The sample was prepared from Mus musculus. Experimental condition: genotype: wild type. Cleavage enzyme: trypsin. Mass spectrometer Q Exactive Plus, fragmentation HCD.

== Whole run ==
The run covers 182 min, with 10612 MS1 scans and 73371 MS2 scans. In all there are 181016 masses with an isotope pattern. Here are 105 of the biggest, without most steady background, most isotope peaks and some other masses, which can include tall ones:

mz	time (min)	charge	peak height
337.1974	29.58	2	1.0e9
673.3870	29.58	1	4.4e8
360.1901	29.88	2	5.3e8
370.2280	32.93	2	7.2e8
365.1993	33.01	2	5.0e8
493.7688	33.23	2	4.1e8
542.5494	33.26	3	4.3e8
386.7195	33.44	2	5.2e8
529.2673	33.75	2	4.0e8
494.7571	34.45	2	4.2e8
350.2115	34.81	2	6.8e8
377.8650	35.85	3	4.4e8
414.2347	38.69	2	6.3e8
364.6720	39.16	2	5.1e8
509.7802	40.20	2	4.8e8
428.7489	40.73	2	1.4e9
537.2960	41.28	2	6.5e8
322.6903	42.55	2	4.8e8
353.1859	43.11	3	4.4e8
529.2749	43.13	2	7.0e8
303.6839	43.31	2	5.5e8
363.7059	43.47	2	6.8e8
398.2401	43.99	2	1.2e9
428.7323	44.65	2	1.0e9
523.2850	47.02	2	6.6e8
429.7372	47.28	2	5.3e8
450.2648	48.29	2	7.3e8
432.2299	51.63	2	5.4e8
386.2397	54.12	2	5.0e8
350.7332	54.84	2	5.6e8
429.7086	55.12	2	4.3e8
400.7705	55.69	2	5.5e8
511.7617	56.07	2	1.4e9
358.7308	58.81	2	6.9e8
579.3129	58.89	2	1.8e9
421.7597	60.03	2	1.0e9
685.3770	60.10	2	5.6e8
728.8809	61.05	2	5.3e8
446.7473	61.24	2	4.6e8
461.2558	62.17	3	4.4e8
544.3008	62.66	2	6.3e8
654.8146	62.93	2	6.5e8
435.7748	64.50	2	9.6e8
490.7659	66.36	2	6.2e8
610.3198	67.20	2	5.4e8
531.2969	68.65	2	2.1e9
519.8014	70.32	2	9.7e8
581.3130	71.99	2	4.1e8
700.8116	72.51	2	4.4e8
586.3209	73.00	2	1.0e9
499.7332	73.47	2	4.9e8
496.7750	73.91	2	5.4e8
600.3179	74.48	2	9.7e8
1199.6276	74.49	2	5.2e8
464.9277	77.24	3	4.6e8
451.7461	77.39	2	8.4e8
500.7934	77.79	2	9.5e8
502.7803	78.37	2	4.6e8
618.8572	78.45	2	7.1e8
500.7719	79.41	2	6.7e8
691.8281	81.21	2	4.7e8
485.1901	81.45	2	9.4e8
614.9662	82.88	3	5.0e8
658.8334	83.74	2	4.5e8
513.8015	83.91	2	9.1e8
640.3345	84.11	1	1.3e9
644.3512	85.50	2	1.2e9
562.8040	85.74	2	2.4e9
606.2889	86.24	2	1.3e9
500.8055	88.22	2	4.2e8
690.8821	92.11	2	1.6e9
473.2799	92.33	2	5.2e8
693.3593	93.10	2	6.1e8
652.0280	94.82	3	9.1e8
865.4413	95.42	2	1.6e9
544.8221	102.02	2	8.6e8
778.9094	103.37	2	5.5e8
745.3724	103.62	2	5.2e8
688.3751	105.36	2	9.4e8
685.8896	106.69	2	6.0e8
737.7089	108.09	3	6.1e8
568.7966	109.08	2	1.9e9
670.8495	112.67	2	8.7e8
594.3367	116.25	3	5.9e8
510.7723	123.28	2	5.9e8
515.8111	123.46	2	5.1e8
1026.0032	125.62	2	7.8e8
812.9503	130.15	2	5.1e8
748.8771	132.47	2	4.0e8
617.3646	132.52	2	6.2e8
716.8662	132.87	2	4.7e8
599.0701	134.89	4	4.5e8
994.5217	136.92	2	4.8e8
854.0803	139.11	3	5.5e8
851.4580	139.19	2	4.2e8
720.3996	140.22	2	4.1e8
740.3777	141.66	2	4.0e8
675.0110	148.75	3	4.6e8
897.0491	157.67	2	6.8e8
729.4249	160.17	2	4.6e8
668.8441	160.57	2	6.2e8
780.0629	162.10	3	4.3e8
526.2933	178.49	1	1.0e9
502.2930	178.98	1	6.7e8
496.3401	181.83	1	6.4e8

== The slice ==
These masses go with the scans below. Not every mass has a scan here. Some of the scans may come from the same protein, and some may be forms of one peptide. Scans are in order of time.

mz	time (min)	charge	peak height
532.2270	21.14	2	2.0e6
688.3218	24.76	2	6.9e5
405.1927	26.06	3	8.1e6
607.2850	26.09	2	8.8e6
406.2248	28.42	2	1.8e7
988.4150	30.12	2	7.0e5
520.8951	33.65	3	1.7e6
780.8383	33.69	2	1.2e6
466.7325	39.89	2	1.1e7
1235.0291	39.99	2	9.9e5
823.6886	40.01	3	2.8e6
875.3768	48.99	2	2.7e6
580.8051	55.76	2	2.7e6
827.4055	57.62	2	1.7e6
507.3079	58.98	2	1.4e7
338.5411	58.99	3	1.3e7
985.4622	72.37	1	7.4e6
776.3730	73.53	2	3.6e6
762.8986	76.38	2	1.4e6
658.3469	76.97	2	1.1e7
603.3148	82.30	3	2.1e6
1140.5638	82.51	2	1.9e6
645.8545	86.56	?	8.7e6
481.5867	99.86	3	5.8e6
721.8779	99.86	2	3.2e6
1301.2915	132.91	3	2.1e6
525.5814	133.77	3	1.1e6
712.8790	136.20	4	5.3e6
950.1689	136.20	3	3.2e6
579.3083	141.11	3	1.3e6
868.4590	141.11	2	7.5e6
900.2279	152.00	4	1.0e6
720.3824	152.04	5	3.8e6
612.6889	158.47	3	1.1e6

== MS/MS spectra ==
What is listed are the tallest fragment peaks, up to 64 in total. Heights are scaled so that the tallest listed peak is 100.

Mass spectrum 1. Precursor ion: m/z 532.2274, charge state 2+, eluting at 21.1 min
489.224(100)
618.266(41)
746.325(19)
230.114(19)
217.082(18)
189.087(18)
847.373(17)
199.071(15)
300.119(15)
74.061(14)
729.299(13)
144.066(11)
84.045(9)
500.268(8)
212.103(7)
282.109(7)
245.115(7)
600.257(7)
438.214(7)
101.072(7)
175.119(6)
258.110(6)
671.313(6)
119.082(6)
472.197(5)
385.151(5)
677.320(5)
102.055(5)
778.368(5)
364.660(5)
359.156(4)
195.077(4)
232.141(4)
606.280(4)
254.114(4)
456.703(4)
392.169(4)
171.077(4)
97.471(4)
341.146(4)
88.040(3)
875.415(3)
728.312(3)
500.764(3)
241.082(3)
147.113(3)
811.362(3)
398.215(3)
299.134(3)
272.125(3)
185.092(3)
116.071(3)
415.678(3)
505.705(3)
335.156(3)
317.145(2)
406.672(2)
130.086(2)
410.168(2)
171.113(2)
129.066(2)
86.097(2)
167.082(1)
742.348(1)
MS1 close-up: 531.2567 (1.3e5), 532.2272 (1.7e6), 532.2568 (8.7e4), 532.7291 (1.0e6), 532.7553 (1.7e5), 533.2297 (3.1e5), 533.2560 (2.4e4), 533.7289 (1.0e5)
Fragment annotation: 175.119 -> y1 +R, 232.141 -> y2 +G, 392.169 -> y3 +C(+57.02), 489.224 -> y4 +P, 245.115 -> y4(2+), 618.266 -> y5 +E, 746.325 -> y6 +Q, 847.373 -> y7 +T, 217.082 -> b2 +DT, 472.197 -> y4-NH3, 600.257 -> y5-H2O, 728.312 -> y6-H2O, 729.299 -> y6-NH3, 364.660 -> y6-H2O(2+), 415.678 -> y7-NH3(2+), 199.071 -> b2-H2O, 300.119 -> b3-H2O, 88.040 -> a1, 189.087 -> a2, 212.103 -> internal TQ-H2O, 230.114 -> internal TQ, 258.110 -> internal QE, 341.146 -> internal TQE-H2O, 359.156 -> internal TQE, 74.061 -> imm(T), 84.045 -> imm(E-H2O), 101.072 -> imm(Q), 102.055 -> imm(E)
Ranking:
  DTTQEPC(+57.02)GR 99%
Source protein: Ankyrin-2 (Ank2, Q8C8R3)

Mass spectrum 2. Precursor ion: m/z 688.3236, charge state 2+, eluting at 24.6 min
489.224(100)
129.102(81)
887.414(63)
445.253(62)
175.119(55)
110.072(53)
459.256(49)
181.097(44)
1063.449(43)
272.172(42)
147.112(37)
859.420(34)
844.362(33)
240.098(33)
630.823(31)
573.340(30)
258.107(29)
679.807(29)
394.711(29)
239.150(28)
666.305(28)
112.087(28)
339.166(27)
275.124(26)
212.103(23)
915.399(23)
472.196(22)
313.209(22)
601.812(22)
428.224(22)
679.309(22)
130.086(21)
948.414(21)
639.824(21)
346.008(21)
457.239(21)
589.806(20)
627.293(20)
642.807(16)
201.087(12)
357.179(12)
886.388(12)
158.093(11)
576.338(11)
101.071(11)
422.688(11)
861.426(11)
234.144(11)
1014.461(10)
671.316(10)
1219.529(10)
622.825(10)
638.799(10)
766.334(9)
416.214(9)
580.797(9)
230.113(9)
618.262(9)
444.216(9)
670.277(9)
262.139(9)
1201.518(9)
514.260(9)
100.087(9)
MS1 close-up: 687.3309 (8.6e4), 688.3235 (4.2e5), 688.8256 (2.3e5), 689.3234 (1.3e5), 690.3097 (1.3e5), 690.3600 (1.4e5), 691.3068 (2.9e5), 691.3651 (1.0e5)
Relative to scan 1, the neutral mass is about 312.19 Da heavier. The peaks in common include scan 1's y1, y4 and y5.
Fragment annotation: 175.119 -> y1 +R, 489.224 -> y4 +PC(+57.02)G, 618.262 -> y5 +E, 948.414 -> y8 +TTQ, 1063.449 -> y9 +D, 1219.529 -> y10 +R, 428.224 -> b3 +(+57.02)-VRD, 887.414 -> b7, 444.216 -> b7(2+), 1201.518 -> b10 +PC(+57.02)G, 158.093 -> y1-NH3, 472.196 -> y4-NH3, 129.102 -> a1, 859.420 -> a7, 679.309 -> precursor-H2O(2+), 679.807 -> precursor-NH3(2+), 101.071 -> imm(Q), 112.087 -> imm(R-NH3)
Ranking:
  (+57.02)-VRDTTQEPC(+57.02)GR 55%
  something else 45%
Source protein: Ankyrin-2 (Ank2, Q8C8R3), if the peptide is right

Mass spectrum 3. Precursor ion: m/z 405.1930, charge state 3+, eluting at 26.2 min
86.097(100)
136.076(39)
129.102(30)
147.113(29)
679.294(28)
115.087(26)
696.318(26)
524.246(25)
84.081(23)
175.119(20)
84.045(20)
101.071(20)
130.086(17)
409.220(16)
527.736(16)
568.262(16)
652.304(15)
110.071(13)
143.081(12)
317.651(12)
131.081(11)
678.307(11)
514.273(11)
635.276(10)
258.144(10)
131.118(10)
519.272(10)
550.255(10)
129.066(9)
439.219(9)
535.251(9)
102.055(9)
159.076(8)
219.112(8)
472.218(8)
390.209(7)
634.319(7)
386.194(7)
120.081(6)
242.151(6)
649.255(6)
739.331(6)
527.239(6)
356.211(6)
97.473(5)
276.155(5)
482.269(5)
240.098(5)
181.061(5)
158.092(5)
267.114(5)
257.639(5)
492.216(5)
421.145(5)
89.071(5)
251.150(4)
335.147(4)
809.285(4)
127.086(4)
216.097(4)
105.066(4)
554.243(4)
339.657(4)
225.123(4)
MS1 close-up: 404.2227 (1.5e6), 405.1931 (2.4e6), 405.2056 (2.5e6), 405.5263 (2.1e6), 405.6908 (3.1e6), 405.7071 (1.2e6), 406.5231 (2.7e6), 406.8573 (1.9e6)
Fragment annotation: 147.113 -> y1 +K, 535.251 -> y4 +EC(+57.02)V, 634.319 -> y5 +V, 386.194 -> y6(2+) +H, 472.218 -> y8(2+) +GD, 143.081 -> b2 +AA, 129.102 -> y1-H2O, 130.086 -> y1-NH3, 527.239 -> y9-H2O(2+), 527.736 -> y9-NH3(2+), 115.087 -> a2, 84.045 -> imm(E-H2O), 84.081 -> imm(K-NH3), 101.071 -> imm(Q), 102.055 -> imm(E), 110.071 -> imm(H)
Ranking:
  AAQGDHVEC(+57.02)VK 99%
Source protein: Ankyrin-2 (Ank2, Q8C8R3)

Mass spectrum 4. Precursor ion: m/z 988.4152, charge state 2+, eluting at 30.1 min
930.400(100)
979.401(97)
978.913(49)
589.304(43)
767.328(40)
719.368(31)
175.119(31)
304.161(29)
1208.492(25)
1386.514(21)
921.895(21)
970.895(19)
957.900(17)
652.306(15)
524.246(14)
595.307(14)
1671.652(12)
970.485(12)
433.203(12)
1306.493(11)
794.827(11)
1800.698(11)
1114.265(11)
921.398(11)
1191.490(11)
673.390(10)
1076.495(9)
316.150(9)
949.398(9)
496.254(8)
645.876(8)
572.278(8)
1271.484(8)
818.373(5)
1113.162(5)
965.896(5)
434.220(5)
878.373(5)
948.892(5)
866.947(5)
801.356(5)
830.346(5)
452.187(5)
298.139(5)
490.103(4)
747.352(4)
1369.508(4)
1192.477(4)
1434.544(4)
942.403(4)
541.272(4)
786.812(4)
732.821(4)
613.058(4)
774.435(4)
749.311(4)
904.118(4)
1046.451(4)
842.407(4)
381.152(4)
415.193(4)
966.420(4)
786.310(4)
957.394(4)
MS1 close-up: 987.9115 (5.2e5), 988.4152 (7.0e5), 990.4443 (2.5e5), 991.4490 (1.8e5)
Fragment annotation: 175.119 -> y1 +R, 304.161 -> y2 +E, 433.203 -> y3 +E, 589.304 -> y4 +R, 818.373 -> y6 +ND, 1208.492 -> y9 +TC(+57.02)E, 794.827 -> y12(2+) +HQD, 830.346 -> y13(2+) +A, 930.400 -> y15(2+) +SL, 316.150 -> b3 +DSL, 524.246 -> b5 +AH, 652.306 -> b6 +Q, 767.328 -> b7 +D, 1271.484 -> b11, 1386.514 -> b12 +D, 1671.652 -> b14 +RE, 1800.698 -> b15 +E, 415.193 -> y3-H2O, 572.278 -> y4-NH3, 801.356 -> y6-NH3, 1306.493 -> y10-NH3, 1434.544 -> y11-NH3, 786.310 -> y12-NH3(2+), 878.373 -> y14-NH3(2+), 921.398 -> y15-H2O(2+), 921.895 -> y15-NH3(2+), 298.139 -> b3-H2O, 749.311 -> b7-H2O, 1369.508 -> b12-NH3, 496.254 -> a5, 978.913 -> precursor-H2O(2+), 979.401 -> precursor-NH3(2+), 381.152 -> internal HQD, 452.187 -> internal AHQD, 786.812 -> y12-NH3(2+) isotope
Ranking:
  DSLAHQDTC(+57.02)ENDREER selected as M+1 99%
Source protein: Ankyrin-2 (Ank2, Q8C8R3)

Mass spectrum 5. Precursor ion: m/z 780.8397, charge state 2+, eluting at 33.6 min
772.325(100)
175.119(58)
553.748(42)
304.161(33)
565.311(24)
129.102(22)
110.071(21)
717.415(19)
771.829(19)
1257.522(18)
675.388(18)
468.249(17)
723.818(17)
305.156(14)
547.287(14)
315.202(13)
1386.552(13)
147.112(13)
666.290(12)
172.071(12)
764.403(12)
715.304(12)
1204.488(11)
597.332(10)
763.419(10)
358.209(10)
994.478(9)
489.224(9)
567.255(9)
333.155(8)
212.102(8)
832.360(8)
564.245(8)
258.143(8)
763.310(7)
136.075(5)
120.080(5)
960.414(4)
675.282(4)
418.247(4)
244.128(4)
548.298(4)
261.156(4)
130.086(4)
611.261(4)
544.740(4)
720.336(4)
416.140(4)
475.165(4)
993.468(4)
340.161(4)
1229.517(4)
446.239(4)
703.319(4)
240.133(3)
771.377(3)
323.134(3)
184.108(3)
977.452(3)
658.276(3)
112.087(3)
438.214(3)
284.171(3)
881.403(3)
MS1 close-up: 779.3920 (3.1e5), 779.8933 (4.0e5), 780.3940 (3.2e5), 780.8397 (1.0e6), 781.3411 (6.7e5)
Fragment annotation: 175.119 -> y1 +R, 304.161 -> y2 +E, 564.245 -> y4 +ME, 720.336 -> y5 +R, 977.452 -> y7 +QE, 489.224 -> y7(2+), 553.748 -> y8(2+) +E, 611.261 -> y9(2+) +D, 675.282 -> y10(2+) +Q, 723.818 -> y11(2+) +P, 212.102 -> b2 +NP, 340.161 -> b3 +Q, 1257.522 -> b10, 1386.552 -> b11 +E, 703.319 -> y5-NH3, 832.360 -> y6-NH3, 960.414 -> y7-NH3, 544.740 -> y8-H2O(2+), 1204.488 -> y9-NH3, 666.290 -> y10-H2O(2+), 715.304 -> y11-NH3(2+), 323.134 -> b3-NH3, 184.108 -> a2, 1229.517 -> a10, 771.829 -> precursor-H2O(2+), 772.325 -> precursor-NH3(2+), 112.087 -> imm(R-NH3)
Ranking:
  NPQDEQERMEER 99%
Source protein: a variant or close relative of Ankyrin-2 (Ank2, Q8C8R3)

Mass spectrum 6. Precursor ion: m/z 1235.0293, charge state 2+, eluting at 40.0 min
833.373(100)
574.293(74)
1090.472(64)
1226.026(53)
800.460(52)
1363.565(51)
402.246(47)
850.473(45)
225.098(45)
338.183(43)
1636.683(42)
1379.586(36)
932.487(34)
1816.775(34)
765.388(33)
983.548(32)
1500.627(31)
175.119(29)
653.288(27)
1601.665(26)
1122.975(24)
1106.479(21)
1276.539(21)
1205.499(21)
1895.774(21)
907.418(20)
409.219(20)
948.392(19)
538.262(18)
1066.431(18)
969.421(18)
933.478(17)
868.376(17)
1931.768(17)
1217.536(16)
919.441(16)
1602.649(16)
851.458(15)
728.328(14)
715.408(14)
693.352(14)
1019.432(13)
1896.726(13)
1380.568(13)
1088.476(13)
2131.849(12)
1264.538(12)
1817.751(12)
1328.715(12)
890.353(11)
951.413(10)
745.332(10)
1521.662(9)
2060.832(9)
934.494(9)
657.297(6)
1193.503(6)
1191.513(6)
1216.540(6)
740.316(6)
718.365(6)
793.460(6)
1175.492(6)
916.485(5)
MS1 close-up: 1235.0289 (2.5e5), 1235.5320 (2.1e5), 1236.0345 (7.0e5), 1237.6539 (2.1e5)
Fragment annotation: 175.119 -> y1 +R, 402.246 -> y3 +LN, 574.293 -> y5 +GD, 833.373 -> y8 +GSD, 948.392 -> y9 +D, 1019.432 -> y10 +A, 1090.472 -> y11 +A, 1205.499 -> y12 +D, 1276.539 -> y13 +A, 1363.565 -> y14 +S, 1500.627 -> y15 +H, 1601.665 -> y16 +T, 1816.775 -> y18 +SQ, 1931.768 -> y19 +D, 2060.832 -> y20 +E, 2131.849 -> y21 +A, 1066.431 -> y21(2+), 1122.975 -> y22(2+) +L, 1191.513 -> y23(2+) +H, 225.098 -> b2 +SH, 338.183 -> b3 +L, 409.219 -> b4 +A, 538.262 -> b5 +E, 653.288 -> b6 +D, 740.316 -> b7 +S, 868.376 -> b8 +Q, 969.421 -> b9 +T, 1106.479 -> b10 +H, 1193.503 -> b11 +S, 1264.538 -> b12 +A, 1379.586 -> b13 +D, 1521.662 -> b15 +AA, 1636.683 -> b16 +D, 1895.774 -> b19 +GSD, 951.413 -> b9-H2O, 1088.476 -> b10-H2O, 1175.492 -> b11-H2O, 1226.026 -> precursor-H2O(2+)
Ranking:
  SHLAEDSQTHSADAADGSDGDLNR 99%
Source protein: Ankyrin-2 (Ank2, Q8C8R3)

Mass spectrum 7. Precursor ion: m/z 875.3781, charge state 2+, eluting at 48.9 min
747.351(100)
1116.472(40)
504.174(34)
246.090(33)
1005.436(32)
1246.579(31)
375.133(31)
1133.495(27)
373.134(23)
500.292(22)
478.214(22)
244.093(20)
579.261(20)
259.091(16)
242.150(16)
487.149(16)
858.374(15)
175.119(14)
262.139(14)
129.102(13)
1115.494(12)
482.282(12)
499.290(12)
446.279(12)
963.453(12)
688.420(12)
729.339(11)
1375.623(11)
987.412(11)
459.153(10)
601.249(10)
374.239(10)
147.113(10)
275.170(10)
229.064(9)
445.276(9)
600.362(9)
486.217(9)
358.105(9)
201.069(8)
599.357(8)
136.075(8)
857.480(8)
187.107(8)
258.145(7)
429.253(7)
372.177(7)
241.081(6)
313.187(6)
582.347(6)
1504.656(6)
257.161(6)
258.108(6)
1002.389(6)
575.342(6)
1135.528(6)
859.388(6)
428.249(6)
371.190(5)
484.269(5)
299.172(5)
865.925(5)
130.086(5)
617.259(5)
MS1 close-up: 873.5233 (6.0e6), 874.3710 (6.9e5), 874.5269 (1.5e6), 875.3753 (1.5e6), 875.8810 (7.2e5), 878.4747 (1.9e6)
Fragment annotation: 147.113 -> y1 +K, 262.139 -> y2 +D, 478.214 -> y4 +SE, 579.261 -> y5 +T, 747.351 -> y7 +PA, 1005.436 -> y9 +EE, 1133.495 -> y10 +Q, 1246.579 -> y11 +I, 1375.623 -> y12 +E, 1504.656 -> y13 +E, 246.090 -> b2 +MN, 375.133 -> b3 +E, 504.174 -> b4 +E, 617.259 -> b5 +I, 129.102 -> y1-H2O, 130.086 -> y1-NH3, 729.339 -> y7-H2O, 1115.494 -> y10-H2O, 1116.472 -> y10-NH3, 229.064 -> b2-NH3, 358.105 -> b3-NH3, 487.149 -> b4-NH3, 241.081 -> internal EE-H2O, 242.150 -> internal IQ, 244.093 -> internal NE, 258.108 -> internal QE, 259.091 -> internal EE, 371.190 -> internal EIQ, 372.177 -> internal EEI, 373.134 -> internal NEE, 486.217 -> internal NEEI, 601.249 -> internal PATSED
Ranking:
  MNEEIQEEPATSEDK 99%
Source protein: Ankyrin-2 (Ank2, Q8C8R3)

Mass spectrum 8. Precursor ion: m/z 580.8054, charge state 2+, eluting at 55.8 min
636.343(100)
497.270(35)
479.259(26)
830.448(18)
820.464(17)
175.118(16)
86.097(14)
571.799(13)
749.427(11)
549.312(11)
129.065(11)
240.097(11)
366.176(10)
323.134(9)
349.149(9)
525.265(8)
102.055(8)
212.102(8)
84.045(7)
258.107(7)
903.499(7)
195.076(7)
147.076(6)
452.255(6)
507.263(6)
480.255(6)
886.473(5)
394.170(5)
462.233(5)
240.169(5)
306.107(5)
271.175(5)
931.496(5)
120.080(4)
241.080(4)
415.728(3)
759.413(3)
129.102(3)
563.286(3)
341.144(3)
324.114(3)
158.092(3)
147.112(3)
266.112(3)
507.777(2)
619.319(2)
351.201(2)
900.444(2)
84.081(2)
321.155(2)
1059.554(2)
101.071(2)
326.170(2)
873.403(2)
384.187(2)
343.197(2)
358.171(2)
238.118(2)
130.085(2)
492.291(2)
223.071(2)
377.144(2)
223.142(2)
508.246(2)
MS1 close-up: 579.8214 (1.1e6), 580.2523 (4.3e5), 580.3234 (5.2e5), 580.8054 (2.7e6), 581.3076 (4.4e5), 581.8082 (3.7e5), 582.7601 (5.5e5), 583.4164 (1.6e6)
Fragment annotation: 175.118 -> y1 +R, 158.092 -> y1-NH3, 358.171 -> y6-NH3(2+), 900.444 -> y8-NH3, 507.263 -> y10-H2O(2+), 571.799 -> precursor-NH3(2+), 84.045 -> imm(E-H2O), 84.081 -> imm(K-NH3), 86.097 -> imm(L/I), 102.055 -> imm(E)
Ranking:
  KGGKGELEEGR selected as M+1 30%
  TQILNEEWK 30%
  something else 40%
Source protein: Casein kinase I isoform gamma-2 (Csnk1g2, Q8BVP5), if the peptide is right

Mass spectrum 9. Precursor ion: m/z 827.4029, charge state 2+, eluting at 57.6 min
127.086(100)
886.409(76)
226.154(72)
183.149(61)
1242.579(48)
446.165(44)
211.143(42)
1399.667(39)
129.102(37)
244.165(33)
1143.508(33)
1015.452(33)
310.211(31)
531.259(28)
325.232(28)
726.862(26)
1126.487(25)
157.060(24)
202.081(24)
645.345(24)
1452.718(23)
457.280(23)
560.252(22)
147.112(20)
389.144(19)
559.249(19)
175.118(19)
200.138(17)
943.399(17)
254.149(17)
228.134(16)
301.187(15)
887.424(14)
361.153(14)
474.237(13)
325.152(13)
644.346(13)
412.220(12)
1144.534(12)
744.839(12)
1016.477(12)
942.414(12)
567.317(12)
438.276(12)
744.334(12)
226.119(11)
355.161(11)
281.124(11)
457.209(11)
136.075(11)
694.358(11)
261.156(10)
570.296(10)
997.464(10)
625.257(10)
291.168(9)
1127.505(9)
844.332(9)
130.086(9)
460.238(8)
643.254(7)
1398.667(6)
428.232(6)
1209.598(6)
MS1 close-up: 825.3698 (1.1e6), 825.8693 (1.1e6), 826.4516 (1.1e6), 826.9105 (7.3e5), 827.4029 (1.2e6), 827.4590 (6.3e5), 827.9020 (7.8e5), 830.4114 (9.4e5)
Fragment annotation: 147.112 -> y1 +K, 244.165 -> y2 +P, 460.238 -> y4 +SE, 886.409 -> y8, 1015.452 -> y9 +E, 1143.508 -> y10 +Q, 1242.579 -> y11 +V, 1452.718 -> y13 +PI, 726.862 -> y13(2+), 202.081 -> b2 +(+57.02)-GS, 412.220 -> b4 +PI, 129.102 -> y1-H2O, 130.086 -> y1-NH3, 226.154 -> y2-H2O, 1126.487 -> y10-NH3, 281.124 -> b3-H2O, 310.211 -> internal PIV, 355.161 -> internal QEP, 643.254 -> internal PEEASE
Ranking:
  (+57.02)-GSPIVQEPEEASEPK 65%
  something else 35%
Source protein: Ankyrin-2 (Ank2, Q8C8R3), if the peptide is right

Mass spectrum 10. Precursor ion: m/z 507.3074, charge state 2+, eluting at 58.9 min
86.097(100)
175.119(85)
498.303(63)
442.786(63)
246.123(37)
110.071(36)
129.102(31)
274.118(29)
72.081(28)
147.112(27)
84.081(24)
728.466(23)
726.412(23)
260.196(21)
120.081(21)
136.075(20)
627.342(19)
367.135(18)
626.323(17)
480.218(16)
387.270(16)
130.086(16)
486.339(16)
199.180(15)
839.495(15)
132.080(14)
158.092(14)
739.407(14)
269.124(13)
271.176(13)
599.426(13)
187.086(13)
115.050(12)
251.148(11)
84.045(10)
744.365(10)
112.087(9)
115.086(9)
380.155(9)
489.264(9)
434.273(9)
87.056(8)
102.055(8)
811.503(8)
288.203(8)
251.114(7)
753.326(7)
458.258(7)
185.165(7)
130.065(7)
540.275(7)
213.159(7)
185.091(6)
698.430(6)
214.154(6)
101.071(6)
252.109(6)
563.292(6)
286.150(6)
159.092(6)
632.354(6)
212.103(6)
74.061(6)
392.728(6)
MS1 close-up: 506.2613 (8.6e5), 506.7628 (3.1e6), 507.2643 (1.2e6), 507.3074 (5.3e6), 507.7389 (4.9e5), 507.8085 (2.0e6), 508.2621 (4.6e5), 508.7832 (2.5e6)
Fragment annotation: 175.119 -> y1 +R, 288.203 -> y2 +L, 387.270 -> y3 +V, 486.339 -> y4 +V, 599.426 -> y5 +L, 728.466 -> y6 +E, 442.786 -> y7(2+) +R, 286.150 -> b2 +ER, 627.342 -> b5 +ELV, 726.412 -> b6 +V, 839.495 -> b7 +L, 158.092 -> y1-NH3, 271.176 -> y2-NH3, 434.273 -> y7-NH3(2+), 269.124 -> b2-NH3, 102.055 -> a1, 811.503 -> a7, 498.303 -> precursor-H2O(2+), 185.165 -> internal LV-CO, 213.159 -> internal LV, 72.081 -> imm(V), 84.045 -> imm(E-H2O), 86.097 -> imm(L/I), 112.087 -> imm(R-NH3)
Ranking:
  ERELVVLR 99%
Source protein: Ankyrin-2 (Ank2, Q8C8R3)
Looks chimeric with: SWLHNDLK, 2+, precursor 506.76. Ions: 147.112 -> y1, 260.196 -> y2, 274.118 -> b2, 489.264 -> y4, 626.323 -> y5, 739.407 -> y6, 753.326 -> b6

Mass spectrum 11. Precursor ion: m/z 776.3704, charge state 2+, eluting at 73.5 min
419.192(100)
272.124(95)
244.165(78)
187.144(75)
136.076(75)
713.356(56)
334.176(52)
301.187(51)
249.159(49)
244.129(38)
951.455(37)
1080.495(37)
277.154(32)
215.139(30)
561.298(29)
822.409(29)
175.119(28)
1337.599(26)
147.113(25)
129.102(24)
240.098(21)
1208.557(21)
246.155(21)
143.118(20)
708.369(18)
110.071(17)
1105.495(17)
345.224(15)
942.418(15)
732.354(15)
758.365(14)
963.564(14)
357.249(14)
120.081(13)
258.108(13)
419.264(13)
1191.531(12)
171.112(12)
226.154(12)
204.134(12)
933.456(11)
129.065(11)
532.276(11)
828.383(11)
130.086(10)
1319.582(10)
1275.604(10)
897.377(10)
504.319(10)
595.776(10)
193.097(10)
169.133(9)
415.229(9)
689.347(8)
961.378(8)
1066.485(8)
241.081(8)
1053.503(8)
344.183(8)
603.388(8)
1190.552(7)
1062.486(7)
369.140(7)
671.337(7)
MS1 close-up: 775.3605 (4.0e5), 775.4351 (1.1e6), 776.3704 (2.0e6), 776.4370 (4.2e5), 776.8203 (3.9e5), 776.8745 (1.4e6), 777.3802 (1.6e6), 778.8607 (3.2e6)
Fragment annotation: 175.119 -> y1 +R, 246.155 -> y2 +A, 345.224 -> y3 +V, 561.298 -> y5 +SE, 708.369 -> y6 +F, 822.409 -> y7 +N, 951.455 -> y8 +E, 1080.495 -> y9 +Q(+0.98), 1208.557 -> y10 +Q, 1337.599 -> y11 +E, 215.139 -> b2 +TL, 344.183 -> b3 +E, 1062.486 -> y9-H2O, 1190.552 -> y10-H2O, 1191.531 -> y10-NH3, 595.776 -> y10-H2O(2+), 1319.582 -> y11-H2O, 187.144 -> a2, 120.081 -> imm(F)
Ranking:
  TLEQQ(+0.98)ENFSEVAR 99%
Source protein: Ankyrin-2 (Ank2, Q8C8R3)

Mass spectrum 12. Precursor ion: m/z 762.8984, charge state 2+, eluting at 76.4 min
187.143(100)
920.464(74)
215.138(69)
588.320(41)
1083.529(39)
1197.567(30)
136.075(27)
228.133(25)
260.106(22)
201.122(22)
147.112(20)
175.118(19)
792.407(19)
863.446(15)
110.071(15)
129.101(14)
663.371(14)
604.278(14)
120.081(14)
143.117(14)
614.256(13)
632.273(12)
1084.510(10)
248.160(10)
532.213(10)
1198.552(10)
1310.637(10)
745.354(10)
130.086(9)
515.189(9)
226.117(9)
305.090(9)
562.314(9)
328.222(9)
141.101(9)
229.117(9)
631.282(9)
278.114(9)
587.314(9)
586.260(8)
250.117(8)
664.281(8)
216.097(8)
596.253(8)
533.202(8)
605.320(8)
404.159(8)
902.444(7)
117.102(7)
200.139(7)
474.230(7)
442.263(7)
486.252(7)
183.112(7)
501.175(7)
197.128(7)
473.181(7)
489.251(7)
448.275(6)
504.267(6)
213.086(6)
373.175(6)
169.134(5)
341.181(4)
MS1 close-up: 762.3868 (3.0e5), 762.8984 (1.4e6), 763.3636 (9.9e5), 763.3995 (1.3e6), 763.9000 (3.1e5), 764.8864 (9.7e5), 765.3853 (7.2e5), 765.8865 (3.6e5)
Fragment annotation: 147.112 -> y1 +K, 248.160 -> y2 +T, 448.275 -> y4 +TV, 562.314 -> y5 +N, 663.371 -> y6 +T, 792.407 -> y7 +E, 863.446 -> y8 +A, 920.464 -> y9 +G, 1083.529 -> y10 +Y, 1197.567 -> y11 +N, 215.138 -> b2 +TL, 328.222 -> b3 +L, 442.263 -> b4 +N, 129.101 -> y1-H2O, 130.086 -> y1-NH3, 197.128 -> b2-H2O, 587.314 -> b5-H2O, 187.143 -> a2, 183.112 -> internal TV-H2O, 200.139 -> internal LN-CO, 201.122 -> internal TV, 216.097 -> internal TN, 228.133 -> internal LN, 250.117 -> internal NY-CO, 278.114 -> internal NY, 136.075 -> imm(Y)
Ranking:
  TLLNYGAETNTVTK 99%
Source protein: Ankyrin-2 (Ank2, Q8C8R3)

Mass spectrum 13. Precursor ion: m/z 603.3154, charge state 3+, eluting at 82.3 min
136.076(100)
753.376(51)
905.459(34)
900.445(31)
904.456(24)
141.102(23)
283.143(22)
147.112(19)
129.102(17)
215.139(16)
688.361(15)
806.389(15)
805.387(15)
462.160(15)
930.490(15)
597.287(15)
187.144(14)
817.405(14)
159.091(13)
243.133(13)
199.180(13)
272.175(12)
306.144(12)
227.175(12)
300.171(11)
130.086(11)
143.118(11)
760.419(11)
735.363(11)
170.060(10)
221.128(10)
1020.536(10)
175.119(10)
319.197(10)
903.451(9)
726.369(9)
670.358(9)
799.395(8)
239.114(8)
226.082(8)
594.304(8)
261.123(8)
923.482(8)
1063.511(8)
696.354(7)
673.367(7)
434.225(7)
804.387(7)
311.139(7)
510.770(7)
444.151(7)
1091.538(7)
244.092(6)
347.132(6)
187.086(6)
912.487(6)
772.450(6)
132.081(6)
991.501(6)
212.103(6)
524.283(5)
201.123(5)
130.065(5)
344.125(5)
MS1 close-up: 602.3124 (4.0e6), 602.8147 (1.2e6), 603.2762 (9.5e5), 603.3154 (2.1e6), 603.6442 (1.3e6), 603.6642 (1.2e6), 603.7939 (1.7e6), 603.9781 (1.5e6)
Fragment annotation: 147.112 -> y1 +K, 187.144 -> y3(2+) +LL, 243.133 -> b2 +IE, 129.102 -> y1-H2O, 130.086 -> y1-NH3, 215.139 -> a2, 904.456 -> precursor(2+)
Ranking:
  IENPNSLQDQ(+0.98)SHALLK 30%
  IENPNSLQDQSHALLK selected as M+1 25%
  something else 45%
Source protein: Ankyrin-2 (Ank2, Q8C8R3), if the peptide is right

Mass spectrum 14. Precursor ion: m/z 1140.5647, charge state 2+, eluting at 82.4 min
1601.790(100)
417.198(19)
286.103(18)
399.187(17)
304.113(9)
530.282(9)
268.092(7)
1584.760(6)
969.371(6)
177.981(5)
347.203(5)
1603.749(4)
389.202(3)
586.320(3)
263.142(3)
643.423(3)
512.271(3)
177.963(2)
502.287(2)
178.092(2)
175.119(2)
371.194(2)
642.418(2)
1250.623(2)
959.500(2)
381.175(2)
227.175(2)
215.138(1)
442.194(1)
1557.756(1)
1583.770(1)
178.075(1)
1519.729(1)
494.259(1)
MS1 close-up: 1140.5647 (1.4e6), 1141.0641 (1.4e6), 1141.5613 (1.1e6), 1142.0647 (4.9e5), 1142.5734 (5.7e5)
Fragment annotation: -
Ranking: unidentified

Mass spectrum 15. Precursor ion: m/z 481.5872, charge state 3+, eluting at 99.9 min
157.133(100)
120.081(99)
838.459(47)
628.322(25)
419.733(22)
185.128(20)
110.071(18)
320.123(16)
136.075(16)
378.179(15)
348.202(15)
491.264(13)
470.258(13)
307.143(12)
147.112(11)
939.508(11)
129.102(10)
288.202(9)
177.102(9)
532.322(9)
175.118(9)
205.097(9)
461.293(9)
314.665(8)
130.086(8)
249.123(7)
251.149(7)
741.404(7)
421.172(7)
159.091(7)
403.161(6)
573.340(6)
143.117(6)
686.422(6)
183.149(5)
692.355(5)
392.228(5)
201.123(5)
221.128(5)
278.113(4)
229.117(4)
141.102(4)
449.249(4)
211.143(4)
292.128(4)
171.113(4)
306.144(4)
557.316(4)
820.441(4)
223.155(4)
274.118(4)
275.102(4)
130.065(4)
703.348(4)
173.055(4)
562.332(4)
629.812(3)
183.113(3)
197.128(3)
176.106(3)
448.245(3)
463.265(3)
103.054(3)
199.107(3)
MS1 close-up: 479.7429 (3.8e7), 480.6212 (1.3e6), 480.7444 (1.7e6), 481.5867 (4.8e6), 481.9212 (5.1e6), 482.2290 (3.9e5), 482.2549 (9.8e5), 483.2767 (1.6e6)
Fragment annotation: 147.112 -> y1 +K, 307.143 -> y2 +C(+57.02), 378.179 -> y3 +A, 491.264 -> y4 +I, 628.322 -> y5 +H, 314.665 -> y5(2+), 741.404 -> y6 +L, 838.459 -> y7 +P, 419.733 -> y7(2+), 939.508 -> y8 +T, 470.258 -> y8(2+), 629.812 -> y11(2+) +N(+0.98)GF, 185.128 -> b2 +AL, 129.102 -> y1-H2O, 130.086 -> y1-NH3, 157.133 -> a2, 171.113 -> internal TP-CO, 173.055 -> internal N(+0.98)G, 177.102 -> internal GF-CO, 183.149 -> internal PL-CO, 199.107 -> internal TP, 201.123 -> internal LN(+0.98)-CO, 205.097 -> internal GF, 211.143 -> internal PL, 221.128 -> internal FT-CO, 223.155 -> internal LH-CO, 229.117 -> internal LN(+0.98), 249.123 -> internal FT, 251.149 -> internal LH, 306.144 -> internal GFT, 320.123 -> internal N(+0.98)GF, 348.202 -> internal PLH, 421.172 -> internal N(+0.98)GFT, 449.249 -> internal TPLH, 532.322 -> internal PLHIA, 692.355 -> internal PLHIAC(+57.02), 110.071 -> imm(H), 120.081 -> imm(F)
Ranking:
  ALN(+0.98)GFTPLHIAC(+57.02)K 95%
Source protein: Ankyrin-2 (Ank2, Q8C8R3) (or a close relative)

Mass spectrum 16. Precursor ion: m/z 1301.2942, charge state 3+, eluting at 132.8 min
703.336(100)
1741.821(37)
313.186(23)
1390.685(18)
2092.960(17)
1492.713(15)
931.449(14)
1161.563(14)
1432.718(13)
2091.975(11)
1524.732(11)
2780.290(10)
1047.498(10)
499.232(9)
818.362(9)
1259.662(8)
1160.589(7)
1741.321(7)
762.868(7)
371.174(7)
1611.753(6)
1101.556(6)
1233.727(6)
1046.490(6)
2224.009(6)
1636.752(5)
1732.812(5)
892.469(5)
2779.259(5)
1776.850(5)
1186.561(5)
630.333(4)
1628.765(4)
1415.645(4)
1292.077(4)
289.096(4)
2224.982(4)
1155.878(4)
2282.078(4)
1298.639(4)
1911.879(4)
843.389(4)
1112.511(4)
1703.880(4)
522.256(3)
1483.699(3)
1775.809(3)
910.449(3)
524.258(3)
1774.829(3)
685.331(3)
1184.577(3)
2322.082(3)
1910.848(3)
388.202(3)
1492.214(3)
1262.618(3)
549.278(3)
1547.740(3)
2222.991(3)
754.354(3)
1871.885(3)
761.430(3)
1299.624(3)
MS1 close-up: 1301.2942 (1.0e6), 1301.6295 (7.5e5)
Fragment annotation: -
Ranking: unknown

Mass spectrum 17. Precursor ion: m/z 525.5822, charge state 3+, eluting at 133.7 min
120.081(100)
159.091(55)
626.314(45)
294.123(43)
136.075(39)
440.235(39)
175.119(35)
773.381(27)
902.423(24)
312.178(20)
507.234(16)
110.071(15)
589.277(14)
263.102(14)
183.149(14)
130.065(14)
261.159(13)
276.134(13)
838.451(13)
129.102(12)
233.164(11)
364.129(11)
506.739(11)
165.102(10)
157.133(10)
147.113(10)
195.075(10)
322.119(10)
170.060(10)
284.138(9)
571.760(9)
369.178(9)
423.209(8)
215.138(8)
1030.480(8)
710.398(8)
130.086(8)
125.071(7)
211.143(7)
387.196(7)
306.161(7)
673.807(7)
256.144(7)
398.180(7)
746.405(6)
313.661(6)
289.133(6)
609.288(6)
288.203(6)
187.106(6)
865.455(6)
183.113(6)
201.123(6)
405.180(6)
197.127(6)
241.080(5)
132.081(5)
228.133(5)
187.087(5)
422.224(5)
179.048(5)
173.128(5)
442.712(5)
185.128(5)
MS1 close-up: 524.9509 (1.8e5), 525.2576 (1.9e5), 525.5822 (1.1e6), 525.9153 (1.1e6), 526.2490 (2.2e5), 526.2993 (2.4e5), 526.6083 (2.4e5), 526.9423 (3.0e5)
Fragment annotation: 175.119 -> y1 +R, 312.178 -> y2 +H, 440.235 -> y3 +Q, 626.314 -> y4 +W, 313.661 -> y4(2+), 773.381 -> y5 +F, 387.196 -> y5(2+), 902.423 -> y6 +E, 1030.480 -> y7 +Q, 589.277 -> y8(2+) +F, 398.180 -> b3 +NPW, 422.224 -> y3-H2O, 423.209 -> y3-NH3, 609.288 -> y4-NH3, 442.712 -> y6-H2O(2+), 506.739 -> y7-H2O(2+), 507.234 -> y7-NH3(2+), 673.807 -> y9-NH3(2+), 195.075 -> b2-NH3, 256.144 -> internal PW-CO, 276.134 -> internal FQ, 284.138 -> internal PW, 110.071 -> imm(H), 120.081 -> imm(F), 159.091 -> imm(W)
Ranking:
  NPWFQEFWQHR 99%
Source protein: Metabotropic glutamate receptor 5 (Grm5, Q3UVX5)

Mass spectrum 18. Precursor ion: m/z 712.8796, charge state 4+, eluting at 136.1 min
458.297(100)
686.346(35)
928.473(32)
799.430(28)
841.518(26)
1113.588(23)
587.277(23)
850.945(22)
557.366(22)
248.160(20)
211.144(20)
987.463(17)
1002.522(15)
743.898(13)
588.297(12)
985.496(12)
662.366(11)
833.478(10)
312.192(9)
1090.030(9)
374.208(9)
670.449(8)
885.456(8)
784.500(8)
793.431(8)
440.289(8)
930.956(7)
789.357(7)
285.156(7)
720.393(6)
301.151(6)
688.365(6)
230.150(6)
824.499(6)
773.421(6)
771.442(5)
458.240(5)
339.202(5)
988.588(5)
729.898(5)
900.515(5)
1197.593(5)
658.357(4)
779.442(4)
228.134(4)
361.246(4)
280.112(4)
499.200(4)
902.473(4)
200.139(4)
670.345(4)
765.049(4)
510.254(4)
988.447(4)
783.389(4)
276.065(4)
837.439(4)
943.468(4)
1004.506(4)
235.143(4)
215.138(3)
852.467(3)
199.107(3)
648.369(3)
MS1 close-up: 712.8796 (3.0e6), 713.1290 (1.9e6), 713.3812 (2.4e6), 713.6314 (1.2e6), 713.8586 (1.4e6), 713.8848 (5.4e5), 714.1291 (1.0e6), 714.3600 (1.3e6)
Fragment annotation: 248.160 -> y2 +TK, 361.246 -> y3 +L, 458.297 -> y4 +P, 557.366 -> y5 +V, 670.449 -> y6 +L, 784.500 -> y7 +N, 841.518 -> y8 +G, 988.588 -> y9 +F, 458.240 -> b4, 587.277 -> b5 +E, 686.346 -> b6 +V, 799.430 -> b7 +L, 928.473 -> b8 +E, 985.496 -> b9 +G, 1113.588 -> b10 +K, 662.366 -> b12(2+) +PI, 743.898 -> b13(2+) +Y, 793.431 -> b14(2+) +V, 850.945 -> b15(2+) +D, 930.956 -> b16(2+) +C(+57.02), 1090.030 -> b19(2+) +FGN, 230.150 -> y2-H2O, 440.289 -> y4-H2O, 200.139 -> internal NL-CO, 211.144 -> internal PI, 215.138 -> internal LT, 228.134 -> internal NL, 276.065 -> internal DC(+57.02), 285.156 -> internal GNL, 312.192 -> internal PLT, 374.208 -> internal PIY
Ranking:
  SRDVEVLEGKPIYVDC(+57.02)FGNLVPLTK 99%
Source protein: Ankyrin-2 (Ank2, Q8C8R3)

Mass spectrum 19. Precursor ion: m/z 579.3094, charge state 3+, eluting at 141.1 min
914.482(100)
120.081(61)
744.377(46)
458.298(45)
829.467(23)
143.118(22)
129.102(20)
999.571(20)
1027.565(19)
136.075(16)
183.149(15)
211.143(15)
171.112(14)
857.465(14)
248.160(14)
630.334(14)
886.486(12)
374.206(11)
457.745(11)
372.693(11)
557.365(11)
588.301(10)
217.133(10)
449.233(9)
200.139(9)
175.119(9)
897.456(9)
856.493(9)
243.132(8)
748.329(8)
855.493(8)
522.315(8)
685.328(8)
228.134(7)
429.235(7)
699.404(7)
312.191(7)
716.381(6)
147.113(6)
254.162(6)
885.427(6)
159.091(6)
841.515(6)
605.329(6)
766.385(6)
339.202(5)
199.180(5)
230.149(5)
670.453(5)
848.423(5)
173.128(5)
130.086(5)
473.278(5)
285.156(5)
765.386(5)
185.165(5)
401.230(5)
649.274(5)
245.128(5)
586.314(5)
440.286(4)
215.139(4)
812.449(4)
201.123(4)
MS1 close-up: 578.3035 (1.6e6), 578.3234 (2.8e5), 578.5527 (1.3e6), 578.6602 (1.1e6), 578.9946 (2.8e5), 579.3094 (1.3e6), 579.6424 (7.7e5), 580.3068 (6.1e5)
Compared with scan 18, the neutral mass is about 1112.58 Da lighter. Shared peaks include that scan's y2, y4, y5, y6 and y8.
Fragment annotation: 147.113 -> y1 +K, 248.160 -> y2 +T, 458.298 -> y4 +PL, 557.365 -> y5 +V, 670.453 -> y6 +L, 841.515 -> y8 +GN, 211.143 -> b2 +PI, 374.206 -> b3 +Y, 473.278 -> b4 +V, 588.301 -> b5 +D, 748.329 -> b6 +C(+57.02), 129.102 -> y1-H2O, 130.086 -> y1-NH3, 230.149 -> y2-H2O, 440.286 -> y4-H2O, 183.149 -> a2, 285.156 -> internal GNL, 312.191 -> internal PLT, 120.081 -> imm(F), 136.075 -> imm(Y)
Ranking:
  PIYVDC(+57.02)FGNLVPLTK 99%
Source protein: Ankyrin-2 (Ank2, Q8C8R3)

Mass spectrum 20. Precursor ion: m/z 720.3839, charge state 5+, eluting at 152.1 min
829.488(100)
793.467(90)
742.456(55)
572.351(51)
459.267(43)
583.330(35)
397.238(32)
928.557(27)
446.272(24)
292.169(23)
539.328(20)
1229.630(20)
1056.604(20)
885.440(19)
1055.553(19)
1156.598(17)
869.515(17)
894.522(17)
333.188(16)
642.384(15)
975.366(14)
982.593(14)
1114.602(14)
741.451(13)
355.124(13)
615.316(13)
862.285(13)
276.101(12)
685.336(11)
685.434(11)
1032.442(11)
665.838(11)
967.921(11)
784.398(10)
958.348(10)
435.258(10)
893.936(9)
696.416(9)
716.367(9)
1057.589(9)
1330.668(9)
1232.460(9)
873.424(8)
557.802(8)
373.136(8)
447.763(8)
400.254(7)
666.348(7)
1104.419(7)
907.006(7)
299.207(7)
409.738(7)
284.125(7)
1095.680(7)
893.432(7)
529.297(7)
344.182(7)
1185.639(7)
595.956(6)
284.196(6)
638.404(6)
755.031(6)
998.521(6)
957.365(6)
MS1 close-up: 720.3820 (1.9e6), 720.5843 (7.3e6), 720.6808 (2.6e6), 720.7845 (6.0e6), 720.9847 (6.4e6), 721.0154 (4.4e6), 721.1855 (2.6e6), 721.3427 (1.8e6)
Fragment annotation: 333.188 -> y3 +SAR, 446.272 -> y4 +I, 583.330 -> y5 +H, 292.169 -> y5(2+), 696.416 -> y6 +L, 793.467 -> y7 +P, 397.238 -> y7(2+), 894.522 -> y8 +T, 447.763 -> y8(2+), 1057.589 -> y9 +Y, 1114.602 -> y10 +G, 557.802 -> y10(2+), 1229.630 -> y11 +N(+0.98), 615.316 -> y11(2+), 1330.668 -> y12 +T, 665.838 -> y12(2+), 716.367 -> y13(2+) +T, 893.432 -> y17(2+), 595.956 -> y17(3+), 299.207 -> b3 +LGK, 400.254 -> b4 +T, 529.297 -> b5 +E, 642.384 -> b6 +I, 741.451 -> b7 +V, 869.515 -> b8 +Q, 435.258 -> b8(2+), 982.593 -> b9 +L, 1095.680 -> b10 +L, 907.006 -> b16(2+), 539.328 -> b10-H2O(2+), 829.488 -> b15-H2O(2+), 284.125 -> internal PDA, 344.182 -> internal TEI, 893.936 -> y17(2+) isotope
Ranking:
  LGKTEIVQLLLQHMAHPDAATTN(+0.98)GYTPLHISAR 99%
Source protein: Ankyrin-2 (Ank2, Q8C8R3)

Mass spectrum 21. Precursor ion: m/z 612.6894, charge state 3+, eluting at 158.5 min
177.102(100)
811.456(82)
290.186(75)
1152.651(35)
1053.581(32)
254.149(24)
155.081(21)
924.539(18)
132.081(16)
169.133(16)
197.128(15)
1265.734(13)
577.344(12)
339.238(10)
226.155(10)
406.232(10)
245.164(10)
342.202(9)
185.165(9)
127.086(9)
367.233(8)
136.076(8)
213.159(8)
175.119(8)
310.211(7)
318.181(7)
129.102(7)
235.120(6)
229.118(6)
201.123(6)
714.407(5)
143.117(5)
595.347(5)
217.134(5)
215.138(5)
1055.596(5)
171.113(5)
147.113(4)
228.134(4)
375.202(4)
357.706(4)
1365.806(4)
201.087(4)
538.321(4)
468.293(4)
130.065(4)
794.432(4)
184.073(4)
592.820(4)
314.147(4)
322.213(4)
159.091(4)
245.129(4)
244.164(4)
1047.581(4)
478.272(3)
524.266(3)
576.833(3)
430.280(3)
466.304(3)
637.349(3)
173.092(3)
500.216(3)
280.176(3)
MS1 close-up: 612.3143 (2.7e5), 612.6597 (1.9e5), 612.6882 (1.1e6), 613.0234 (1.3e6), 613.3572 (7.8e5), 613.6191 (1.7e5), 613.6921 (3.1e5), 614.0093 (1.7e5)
Fragment annotation: 175.119 -> y1 +R, 430.280 -> y4 +AAL, 577.344 -> y5 +F, 714.407 -> y6 +H, 357.706 -> y6(2+), 811.456 -> y7 +P, 406.232 -> y7(2+), 924.539 -> y8 +I, 1053.581 -> y9 +E, 1152.651 -> y10 +V, 576.833 -> y10(2+), 1265.734 -> y11 +I, 318.181 -> b2 +(+57.02)-FL, 375.202 -> b3 +G, 794.432 -> y7-NH3, 177.102 -> a1, 290.186 -> a2, 127.086 -> internal GP-CO, 143.117 -> internal LG-CO, 155.081 -> internal GP, 169.133 -> internal PV-CO, 171.113 -> internal LG, 185.165 -> internal VI-CO, 197.128 -> internal PV, 201.123 -> internal VE-CO, 213.159 -> internal VI, 229.118 -> internal VE, 235.120 -> internal PH, 254.149 -> internal GPV, 310.211 -> internal PVI, 342.202 -> internal IVE, 367.233 -> internal LGPV, 538.321 -> internal PVIVE, 637.349 -> internal PHFAAL
Ranking:
  (+57.02)-FLGPVIVEIPHFAALR 70%
  something else 30%
Source protein: Ankyrin-2 (Ank2, Q8C8R3), if the peptide is right

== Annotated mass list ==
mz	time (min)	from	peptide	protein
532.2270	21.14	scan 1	DTTQEPC(+57.02)GR	Ank2
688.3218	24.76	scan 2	(+57.02)-VRDTTQEPC(+57.02)GR (uncertain)	Ank2, if the peptide is right
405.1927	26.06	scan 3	AAQGDHVEC(+57.02)VK	Ank2
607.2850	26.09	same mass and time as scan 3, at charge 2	AAQGDHVEC(+57.02)VK	Ank2
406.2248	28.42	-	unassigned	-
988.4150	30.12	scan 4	DSLAHQDTC(+57.02)ENDREER selected as M+1	Ank2
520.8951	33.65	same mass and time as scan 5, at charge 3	NPQDEQERMEER	a variant or close relative of Ank2
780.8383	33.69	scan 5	NPQDEQERMEER	a variant or close relative of Ank2
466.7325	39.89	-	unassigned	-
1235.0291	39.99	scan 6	SHLAEDSQTHSADAADGSDGDLNR	Ank2
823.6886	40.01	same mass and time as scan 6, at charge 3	SHLAEDSQTHSADAADGSDGDLNR	Ank2
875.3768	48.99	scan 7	MNEEIQEEPATSEDK	Ank2
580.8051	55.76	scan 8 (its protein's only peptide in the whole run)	KGGKGELEEGR selected as M+1 (only a guess)	Csnk1g2, if the peptide is right (rests on one peptide)
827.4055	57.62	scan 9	(+57.02)-GSPIVQEPEEASEPK (uncertain)	Ank2, if the peptide is right
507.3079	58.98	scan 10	ERELVVLR	Ank2
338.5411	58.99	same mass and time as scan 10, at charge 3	ERELVVLR	Ank2
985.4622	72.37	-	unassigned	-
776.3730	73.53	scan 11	TLEQQ(+0.98)ENFSEVAR	Ank2
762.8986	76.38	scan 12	TLLNYGAETNTVTK	Ank2
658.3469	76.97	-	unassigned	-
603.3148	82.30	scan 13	IENPNSLQDQ(+0.98)SHALLK (only a guess)	Ank2, if the peptide is right
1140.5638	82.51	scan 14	unassigned	-
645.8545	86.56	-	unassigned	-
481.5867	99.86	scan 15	ALN(+0.98)GFTPLHIAC(+57.02)K	Ank2 (or a close relative)
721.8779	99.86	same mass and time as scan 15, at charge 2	ALN(+0.98)GFTPLHIAC(+57.02)K	Ank2 (or a close relative)
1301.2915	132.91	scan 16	unassigned	-
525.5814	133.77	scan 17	NPWFQEFWQHR	Grm5
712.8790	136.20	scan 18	SRDVEVLEGKPIYVDC(+57.02)FGNLVPLTK	Ank2
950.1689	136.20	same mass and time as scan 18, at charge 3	SRDVEVLEGKPIYVDC(+57.02)FGNLVPLTK	Ank2
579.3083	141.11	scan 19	PIYVDC(+57.02)FGNLVPLTK	Ank2
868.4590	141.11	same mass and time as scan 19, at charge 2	PIYVDC(+57.02)FGNLVPLTK	Ank2
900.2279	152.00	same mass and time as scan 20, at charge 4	LGKTEIVQLLLQHMAHPDAATTN(+0.98)GYTPLHISAR	Ank2
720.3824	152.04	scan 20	LGKTEIVQLLLQHMAHPDAATTN(+0.98)GYTPLHISAR	Ank2
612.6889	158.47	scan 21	(+57.02)-FLGPVIVEIPHFAALR (uncertain)	Ank2, if the peptide is right

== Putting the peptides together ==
- Scans 1, 3, 4, 5, 6, 7, 10, 11, 12, 15, 18, 19 and 20: 13 peptides of Ankyrin-2 (Ank2, Q8C8R3) or of its close relatives. Scans 2, 9, 13 and 21 may belong here too.